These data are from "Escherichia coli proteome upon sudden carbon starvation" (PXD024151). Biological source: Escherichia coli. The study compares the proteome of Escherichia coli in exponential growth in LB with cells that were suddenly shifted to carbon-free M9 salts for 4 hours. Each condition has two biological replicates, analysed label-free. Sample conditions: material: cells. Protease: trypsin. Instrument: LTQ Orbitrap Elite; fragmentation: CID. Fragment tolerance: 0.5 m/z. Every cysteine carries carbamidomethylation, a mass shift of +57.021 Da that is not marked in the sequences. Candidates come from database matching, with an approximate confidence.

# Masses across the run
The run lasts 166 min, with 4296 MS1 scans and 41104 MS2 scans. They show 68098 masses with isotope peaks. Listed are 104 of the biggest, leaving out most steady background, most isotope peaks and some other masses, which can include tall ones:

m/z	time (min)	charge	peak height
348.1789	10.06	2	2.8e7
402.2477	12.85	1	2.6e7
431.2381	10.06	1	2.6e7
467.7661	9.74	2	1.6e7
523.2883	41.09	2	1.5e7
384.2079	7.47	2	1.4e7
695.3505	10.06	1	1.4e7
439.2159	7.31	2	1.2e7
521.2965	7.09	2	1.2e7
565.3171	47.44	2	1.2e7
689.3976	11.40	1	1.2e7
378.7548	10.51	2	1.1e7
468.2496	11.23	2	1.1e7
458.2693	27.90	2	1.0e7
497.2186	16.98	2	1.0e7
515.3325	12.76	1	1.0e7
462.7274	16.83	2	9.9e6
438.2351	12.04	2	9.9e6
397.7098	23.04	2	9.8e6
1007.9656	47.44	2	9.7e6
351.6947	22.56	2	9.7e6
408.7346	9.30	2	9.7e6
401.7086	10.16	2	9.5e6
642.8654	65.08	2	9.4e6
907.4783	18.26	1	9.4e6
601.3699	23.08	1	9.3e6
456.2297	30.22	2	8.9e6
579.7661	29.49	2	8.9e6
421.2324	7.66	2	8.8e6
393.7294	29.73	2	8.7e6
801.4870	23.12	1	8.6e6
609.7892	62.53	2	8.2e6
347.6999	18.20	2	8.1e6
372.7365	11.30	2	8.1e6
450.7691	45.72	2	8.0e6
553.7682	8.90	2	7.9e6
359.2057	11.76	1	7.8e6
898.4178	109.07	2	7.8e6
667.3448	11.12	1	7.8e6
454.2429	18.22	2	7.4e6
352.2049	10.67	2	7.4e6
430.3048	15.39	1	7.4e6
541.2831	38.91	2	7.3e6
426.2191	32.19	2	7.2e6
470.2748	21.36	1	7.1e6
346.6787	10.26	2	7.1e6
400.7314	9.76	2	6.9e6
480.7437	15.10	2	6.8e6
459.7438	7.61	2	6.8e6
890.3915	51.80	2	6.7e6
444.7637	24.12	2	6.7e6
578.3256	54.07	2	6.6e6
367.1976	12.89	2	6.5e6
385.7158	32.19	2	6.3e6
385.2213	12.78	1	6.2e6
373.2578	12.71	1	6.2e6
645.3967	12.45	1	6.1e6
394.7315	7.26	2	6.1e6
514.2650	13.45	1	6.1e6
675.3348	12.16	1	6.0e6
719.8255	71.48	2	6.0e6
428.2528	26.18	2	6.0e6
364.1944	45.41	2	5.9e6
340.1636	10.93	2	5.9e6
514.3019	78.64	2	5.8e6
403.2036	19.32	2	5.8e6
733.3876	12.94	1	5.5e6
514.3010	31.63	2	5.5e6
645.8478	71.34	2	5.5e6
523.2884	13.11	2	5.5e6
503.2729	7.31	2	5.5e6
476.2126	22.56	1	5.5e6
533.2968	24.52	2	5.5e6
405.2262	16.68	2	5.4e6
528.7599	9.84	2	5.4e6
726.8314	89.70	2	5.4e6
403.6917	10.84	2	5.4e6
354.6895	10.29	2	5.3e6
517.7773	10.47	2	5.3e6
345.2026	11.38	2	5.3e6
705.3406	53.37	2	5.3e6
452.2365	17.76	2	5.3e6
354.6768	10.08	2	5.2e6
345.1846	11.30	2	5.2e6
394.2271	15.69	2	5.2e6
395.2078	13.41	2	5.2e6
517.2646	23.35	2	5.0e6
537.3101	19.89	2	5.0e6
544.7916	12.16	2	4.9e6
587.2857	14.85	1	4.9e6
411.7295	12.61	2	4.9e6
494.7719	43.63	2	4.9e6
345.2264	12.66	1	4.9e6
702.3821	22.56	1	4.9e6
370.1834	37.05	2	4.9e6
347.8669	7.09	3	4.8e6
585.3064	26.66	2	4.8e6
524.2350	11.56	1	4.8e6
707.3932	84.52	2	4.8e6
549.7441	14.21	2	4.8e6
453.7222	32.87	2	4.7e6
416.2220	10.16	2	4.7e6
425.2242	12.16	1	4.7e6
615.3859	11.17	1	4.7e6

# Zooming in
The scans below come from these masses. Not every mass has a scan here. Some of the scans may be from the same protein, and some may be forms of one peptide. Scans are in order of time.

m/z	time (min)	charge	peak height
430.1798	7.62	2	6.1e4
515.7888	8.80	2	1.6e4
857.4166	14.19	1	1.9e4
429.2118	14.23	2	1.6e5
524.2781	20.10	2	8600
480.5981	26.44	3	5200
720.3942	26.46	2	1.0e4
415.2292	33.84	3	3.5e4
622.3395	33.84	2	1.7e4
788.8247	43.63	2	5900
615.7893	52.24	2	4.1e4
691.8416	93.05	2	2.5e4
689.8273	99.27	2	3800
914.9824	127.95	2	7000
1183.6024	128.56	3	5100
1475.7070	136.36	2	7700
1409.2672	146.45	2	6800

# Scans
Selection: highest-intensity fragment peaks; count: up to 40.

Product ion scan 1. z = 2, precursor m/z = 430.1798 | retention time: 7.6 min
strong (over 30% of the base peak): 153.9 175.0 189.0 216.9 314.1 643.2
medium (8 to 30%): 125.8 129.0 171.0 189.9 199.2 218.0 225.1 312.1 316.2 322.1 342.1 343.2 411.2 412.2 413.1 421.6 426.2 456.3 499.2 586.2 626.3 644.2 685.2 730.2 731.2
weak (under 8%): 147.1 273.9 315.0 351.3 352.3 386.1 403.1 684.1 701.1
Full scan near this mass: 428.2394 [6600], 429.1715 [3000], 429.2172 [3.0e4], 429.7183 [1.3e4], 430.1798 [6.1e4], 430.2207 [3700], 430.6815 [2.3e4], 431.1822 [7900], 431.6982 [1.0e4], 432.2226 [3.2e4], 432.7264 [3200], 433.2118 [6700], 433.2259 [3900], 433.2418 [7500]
Assignments: {"y1": 175.0, "a2": 189.0, "b2": 216.9, "b3": 273.9, "y2": 312.1, "y5 2+": 322.1, "y3": 426.2, "y4": 586.2, "y5": 643.2, "y5 isotope": 644.2, "b6": 685.2}
Hits: {"SEGCNHR": "98%"}

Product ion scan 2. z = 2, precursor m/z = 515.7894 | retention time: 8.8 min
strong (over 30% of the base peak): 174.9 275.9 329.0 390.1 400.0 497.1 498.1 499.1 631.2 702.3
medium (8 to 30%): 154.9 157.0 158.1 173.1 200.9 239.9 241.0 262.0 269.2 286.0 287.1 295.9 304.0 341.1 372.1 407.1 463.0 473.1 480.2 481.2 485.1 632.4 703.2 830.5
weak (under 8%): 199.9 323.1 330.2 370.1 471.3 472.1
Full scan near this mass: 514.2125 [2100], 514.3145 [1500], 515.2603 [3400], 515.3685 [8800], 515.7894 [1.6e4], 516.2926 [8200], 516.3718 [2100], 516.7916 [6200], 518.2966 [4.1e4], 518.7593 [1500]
Assignments: {"y1-H2O": 157.0, "a2": 173.1, "y1": 174.9, "b2": 200.9, "y2": 262.0, "b3": 329.0, "y3-H2O or a4": 372.1, "y3": 390.1, "b4": 400.0, "y8-H2O 2+": 471.3, "y8 2+": 480.2, "a5": 485.1, "y5": 631.2, "y6": 702.3, "y6 isotope": 703.2, "y7": 830.5}
Hits: {"AEQALKQSR": "99%"}

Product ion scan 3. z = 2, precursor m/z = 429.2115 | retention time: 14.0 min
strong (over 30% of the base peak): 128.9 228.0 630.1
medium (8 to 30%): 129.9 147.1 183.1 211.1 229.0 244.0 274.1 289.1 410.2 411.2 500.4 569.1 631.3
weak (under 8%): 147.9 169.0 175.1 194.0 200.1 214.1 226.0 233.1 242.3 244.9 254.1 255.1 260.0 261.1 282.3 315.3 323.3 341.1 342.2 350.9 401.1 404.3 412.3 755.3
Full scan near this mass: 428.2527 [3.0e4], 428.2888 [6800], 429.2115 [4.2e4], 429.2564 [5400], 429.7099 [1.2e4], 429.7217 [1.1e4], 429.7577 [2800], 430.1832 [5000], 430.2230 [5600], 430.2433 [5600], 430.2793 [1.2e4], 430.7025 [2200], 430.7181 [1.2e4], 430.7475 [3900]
Assignments: {"y1": 175.1, "a2": 200.1, "b2-NH3": 211.1, "b2": 228.0, "y2": 289.1, "b5": 569.1, "y5": 630.1, "y5 isotope": 631.3}
Hits: {"LNPEDNR": "98%"}

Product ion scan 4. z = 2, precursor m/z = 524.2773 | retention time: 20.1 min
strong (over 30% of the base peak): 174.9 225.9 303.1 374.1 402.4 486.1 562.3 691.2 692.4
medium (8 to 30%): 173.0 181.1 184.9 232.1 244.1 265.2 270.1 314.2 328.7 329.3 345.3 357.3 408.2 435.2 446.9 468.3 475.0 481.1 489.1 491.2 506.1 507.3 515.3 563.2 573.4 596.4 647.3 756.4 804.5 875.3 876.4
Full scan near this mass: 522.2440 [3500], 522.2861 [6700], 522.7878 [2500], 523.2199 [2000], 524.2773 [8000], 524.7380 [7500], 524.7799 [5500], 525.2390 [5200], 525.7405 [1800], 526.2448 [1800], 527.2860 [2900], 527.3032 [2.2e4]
Assignments: {"b2": 173.0, "y1": 174.9, "b3-H2O": 225.9, "b3": 244.1, "y2": 303.1, "b4": 357.3, "y3": 374.1, "b5-H2O": 468.3, "y4": 475.0, "b5": 486.1, "p-H2O 2+": 515.3, "y5": 562.3, "y5 isotope": 563.2, "y6": 691.2, "y6 isotope": 692.4, "y7": 804.5, "y8": 875.3, "y8 isotope": 876.4}
Hits: {"ATAIESTAQR": "99%"}

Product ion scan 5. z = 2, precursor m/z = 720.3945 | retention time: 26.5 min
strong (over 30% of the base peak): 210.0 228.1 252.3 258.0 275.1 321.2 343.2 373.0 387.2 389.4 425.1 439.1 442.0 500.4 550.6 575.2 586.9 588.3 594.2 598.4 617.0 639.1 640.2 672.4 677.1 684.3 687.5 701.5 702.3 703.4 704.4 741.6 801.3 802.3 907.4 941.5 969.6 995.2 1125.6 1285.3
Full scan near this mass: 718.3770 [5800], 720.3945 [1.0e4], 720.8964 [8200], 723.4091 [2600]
Assignments: {"y2-H2O": 228.1, "b6": 586.9, "y6": 639.1, "b8": 801.3, "b8 isotope": 802.3, "b10": 969.6, "y11": 1125.6}
Hits: {"RSATNGLTPAPQAR": "90%"}

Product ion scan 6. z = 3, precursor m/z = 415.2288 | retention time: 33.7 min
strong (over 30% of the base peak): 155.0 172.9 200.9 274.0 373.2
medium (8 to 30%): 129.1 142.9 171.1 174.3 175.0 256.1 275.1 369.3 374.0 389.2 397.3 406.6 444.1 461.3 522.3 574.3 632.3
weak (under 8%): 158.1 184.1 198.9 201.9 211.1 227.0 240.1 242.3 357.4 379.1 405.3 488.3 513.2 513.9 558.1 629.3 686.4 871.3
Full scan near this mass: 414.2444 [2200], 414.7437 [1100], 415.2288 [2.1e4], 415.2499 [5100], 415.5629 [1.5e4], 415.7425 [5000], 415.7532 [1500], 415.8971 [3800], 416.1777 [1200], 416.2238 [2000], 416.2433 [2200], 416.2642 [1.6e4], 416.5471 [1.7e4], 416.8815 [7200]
Assignments: {"a2": 172.9, "y1": 175.0, "b2": 200.9, "y2-H2O": 256.1, "y2": 274.0, "y3": 373.2, "y3 isotope": 374.0, "y4": 444.1, "y9-H2O 2+": 513.2, "y9 2+": 522.3, "y5": 558.1, "b8": 871.3}
Hits: {"AEEKIDNAVVR": "99%"}

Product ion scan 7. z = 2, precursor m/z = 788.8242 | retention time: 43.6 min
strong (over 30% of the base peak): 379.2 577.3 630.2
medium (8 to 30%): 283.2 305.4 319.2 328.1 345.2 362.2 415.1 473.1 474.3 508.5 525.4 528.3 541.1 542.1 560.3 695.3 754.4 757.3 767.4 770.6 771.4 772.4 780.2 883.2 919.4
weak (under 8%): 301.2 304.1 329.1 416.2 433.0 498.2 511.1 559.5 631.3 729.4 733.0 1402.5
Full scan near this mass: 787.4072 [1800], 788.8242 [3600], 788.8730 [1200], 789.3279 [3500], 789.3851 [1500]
Assignments: {"y2": 304.1, "b4-H2O": 415.1, "y6": 630.2, "y6 isotope": 631.3, "b6": 695.3, "y7": 767.4, "a8": 919.4, "b13": 1402.5}
Hits: {"[Gln->pyro-Glu]-QSSM[Oxidation]FDDHPASAER": "99%"}

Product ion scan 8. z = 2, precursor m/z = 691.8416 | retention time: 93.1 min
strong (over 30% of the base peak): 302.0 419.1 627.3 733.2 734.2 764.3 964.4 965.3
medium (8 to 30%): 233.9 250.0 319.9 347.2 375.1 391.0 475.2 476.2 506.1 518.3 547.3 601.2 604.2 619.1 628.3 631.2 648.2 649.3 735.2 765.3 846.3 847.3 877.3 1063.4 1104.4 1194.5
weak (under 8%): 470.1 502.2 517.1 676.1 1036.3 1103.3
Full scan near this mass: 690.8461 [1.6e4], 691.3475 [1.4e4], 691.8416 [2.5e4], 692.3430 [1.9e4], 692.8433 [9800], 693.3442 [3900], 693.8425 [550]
Assignments: {"y2": 233.9, "b3-H2O": 302.0, "b3": 319.9, "y3": 347.2, "a4": 391.0, "b4": 419.1, "y4": 475.2, "b5": 506.1, "b6-H2O": 601.2, "y5": 604.2, "b6": 619.1, "y6": 764.3, "y6 isotope": 765.3, "y7": 877.3, "y8": 964.4, "y8 isotope": 965.3, "b9": 1036.3, "y9": 1063.4, "y10": 1194.5}
Hits: {"TSMVSLCEQLSK": "99%"}

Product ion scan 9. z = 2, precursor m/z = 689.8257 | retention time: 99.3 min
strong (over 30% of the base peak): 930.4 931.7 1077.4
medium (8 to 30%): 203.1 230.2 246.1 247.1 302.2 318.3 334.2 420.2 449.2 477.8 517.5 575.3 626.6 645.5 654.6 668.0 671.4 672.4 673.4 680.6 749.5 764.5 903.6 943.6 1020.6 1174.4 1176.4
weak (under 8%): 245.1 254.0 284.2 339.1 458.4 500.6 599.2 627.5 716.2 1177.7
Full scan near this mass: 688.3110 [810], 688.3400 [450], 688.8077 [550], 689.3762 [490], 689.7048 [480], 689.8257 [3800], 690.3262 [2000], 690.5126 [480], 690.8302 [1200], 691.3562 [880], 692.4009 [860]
Assignments: {"b2": 203.1, "b3-H2O": 284.2, "b3": 302.2, "b4": 449.2, "y4": 575.3, "y7": 930.4, "y8": 1077.4, "y9": 1176.4}
Hits: {"MAVM[Oxidation]PEEELWK": "90%"}

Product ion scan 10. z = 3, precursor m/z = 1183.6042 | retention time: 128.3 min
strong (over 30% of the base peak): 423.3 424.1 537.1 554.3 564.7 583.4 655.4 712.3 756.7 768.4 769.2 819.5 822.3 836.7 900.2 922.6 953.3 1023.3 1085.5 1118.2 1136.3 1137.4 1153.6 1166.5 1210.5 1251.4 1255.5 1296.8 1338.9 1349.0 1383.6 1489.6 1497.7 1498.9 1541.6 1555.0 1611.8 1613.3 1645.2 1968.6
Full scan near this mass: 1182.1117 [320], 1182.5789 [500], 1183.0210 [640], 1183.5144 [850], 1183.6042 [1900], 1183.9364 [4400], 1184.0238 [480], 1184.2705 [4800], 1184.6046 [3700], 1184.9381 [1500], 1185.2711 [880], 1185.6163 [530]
Assignments: {"b5": 554.3, "y9": 900.2, "y11": 1085.5, "b21-H2O 2+": 1118.2, "b10": 1153.6, "y25 2+": 1255.5, "y13": 1296.8, "y30 2+": 1555.0, "y16": 1611.8}
Hits: {"QQALINGEWLDANNGEAIDVTNPANGDKLGSVPK": "60%"}

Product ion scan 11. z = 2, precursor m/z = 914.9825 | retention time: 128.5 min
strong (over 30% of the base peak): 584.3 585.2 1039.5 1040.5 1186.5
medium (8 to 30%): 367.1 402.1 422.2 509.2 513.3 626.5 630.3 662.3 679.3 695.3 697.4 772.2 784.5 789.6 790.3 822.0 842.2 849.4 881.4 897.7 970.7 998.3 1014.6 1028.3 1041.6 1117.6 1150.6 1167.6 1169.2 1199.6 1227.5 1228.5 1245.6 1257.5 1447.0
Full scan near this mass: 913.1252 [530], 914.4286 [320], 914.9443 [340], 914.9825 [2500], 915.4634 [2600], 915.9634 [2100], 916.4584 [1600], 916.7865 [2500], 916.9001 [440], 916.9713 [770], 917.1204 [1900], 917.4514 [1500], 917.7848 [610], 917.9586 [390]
Assignments: {"y5": 584.3, "b6": 662.3, "y6": 697.4, "y7": 784.5, "b7": 790.3, "b10-NH3": 1028.3, "y10": 1039.5, "y10 isotope": 1040.5, "y11-NH3": 1150.6, "y11": 1167.6, "b12-H2O": 1227.5, "b12-NH3": 1228.5, "b12": 1245.6}
Hits: {"SETASWQPSASIPNLLK": "90%"}

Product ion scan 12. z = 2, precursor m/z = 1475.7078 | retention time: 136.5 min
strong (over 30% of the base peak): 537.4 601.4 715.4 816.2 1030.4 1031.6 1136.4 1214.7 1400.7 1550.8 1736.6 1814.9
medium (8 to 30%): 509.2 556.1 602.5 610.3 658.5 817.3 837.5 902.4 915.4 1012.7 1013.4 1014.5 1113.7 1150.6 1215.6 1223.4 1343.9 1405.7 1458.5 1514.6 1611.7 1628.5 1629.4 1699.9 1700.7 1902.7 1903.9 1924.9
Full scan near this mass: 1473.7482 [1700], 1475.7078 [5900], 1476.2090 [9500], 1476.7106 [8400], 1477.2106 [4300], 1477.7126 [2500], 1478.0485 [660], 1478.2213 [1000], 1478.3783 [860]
Assignments: {"a5": 509.2, "b5": 537.4, "y6": 601.4, "y7": 715.4, "y8": 816.2, "y8 isotope": 817.3, "b8": 837.5, "y9": 915.4, "y10-NH3": 1013.4, "y10": 1030.4, "b10": 1136.4, "y22 2+": 1150.6, "y12": 1214.7, "y12 isotope": 1215.6, "y13": 1343.9, "y14": 1400.7, "y15": 1514.6, "b14": 1550.8, "y16-NH3": 1611.7, "y16": 1628.5, "y16 isotope": 1629.4, "y17": 1699.9, "b16": 1736.6, "y18": 1814.9, "b18-H2O": 1902.7, "b18-NH3": 1903.9}
Hits: {"[Gln->pyro-Glu]-QQALINGEWLDANNGEAIDVTNPANGDK": "99%"}

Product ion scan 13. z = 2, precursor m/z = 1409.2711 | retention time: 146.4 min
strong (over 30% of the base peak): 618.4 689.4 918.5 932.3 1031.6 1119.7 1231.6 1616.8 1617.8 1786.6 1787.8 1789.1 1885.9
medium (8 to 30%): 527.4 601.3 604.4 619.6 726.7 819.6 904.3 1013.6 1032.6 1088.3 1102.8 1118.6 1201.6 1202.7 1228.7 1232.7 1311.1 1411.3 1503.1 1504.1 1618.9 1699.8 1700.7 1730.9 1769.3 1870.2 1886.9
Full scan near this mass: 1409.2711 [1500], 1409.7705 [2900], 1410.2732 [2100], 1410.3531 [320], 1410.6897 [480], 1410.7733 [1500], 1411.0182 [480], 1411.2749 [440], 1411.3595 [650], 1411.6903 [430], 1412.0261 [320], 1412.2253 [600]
Assignments: {"y6-NH3": 601.3, "y6": 618.4, "y6 isotope": 619.6, "y7": 689.4, "a9": 904.3, "b9": 932.3, "b10-H2O or y10-H2O": 1013.6, "y10 or b10": 1031.6, "b11": 1088.3, "y11": 1118.6, "b12": 1201.6, "y12": 1231.6, "y12 isotope": 1232.7, "y16": 1616.8, "y16 isotope": 1617.8, "b17": 1699.8, "b17 isotope": 1700.7, "y18 or b18": 1786.6, "y19": 1885.9, "y19 isotope": 1886.9}
Hits: {"VGEALEYGIVGINTGIISNEVAPFGGIK": "90%"}

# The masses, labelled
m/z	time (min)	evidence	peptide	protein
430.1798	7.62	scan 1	SEGCNHR	rimO
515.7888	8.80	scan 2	AEQALKQSR	yqjD
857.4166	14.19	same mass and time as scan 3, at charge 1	LNPEDNR	fdoH
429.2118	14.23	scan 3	LNPEDNR	fdoH
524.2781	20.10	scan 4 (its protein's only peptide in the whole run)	ATAIESTAQR	yibA (rests on one peptide)
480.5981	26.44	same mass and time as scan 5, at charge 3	RSATNGLTPAPQAR	fdoH
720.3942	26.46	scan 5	RSATNGLTPAPQAR	fdoH
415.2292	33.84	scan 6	AEEKIDNAVVR	eco
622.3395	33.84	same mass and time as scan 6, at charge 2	AEEKIDNAVVR	eco
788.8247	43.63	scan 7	[Gln->pyro-Glu]-QSSM[Oxidation]FDDHPASAER	loiP
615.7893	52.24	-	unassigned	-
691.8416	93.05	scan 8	TSMVSLCEQLSK	rimO
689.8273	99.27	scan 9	MAVM[Oxidation]PEEELWK	mgtA
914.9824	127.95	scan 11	SETASWQPSASIPNLLK	epmA
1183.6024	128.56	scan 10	QQALINGEWLDANNGEAIDVTNPANGDKLGSVPK (uncertain)	gabD, if the peptide is right
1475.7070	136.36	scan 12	[Gln->pyro-Glu]-QQALINGEWLDANNGEAIDVTNPANGDK	gabD
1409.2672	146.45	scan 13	VGEALEYGIVGINTGIISNEVAPFGGIK	gabD

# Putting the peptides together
- Scans 1 and 8: 2 peptides of Ribosomal protein uS12 methylthiotransferase RimO (rimO, P0AEI5). These scans cover residues 147-153 and 217-228 of its 441 residues.
- Scans 3 and 5: 2 peptides of Formate dehydrogenase-O iron-sulfur subunit (fdoH, P0AAJ5). These scans cover residues 11-24 and 150-156 of its 300 residues.
- Scans 12 and 13: 2 peptides of Succinate-semialdehyde dehydrogenase [NADP(+)] GabD (gabD, P25526). These scans cover residues 11-38 and 429-456 of its 482 residues. Scan 10 may belong here too.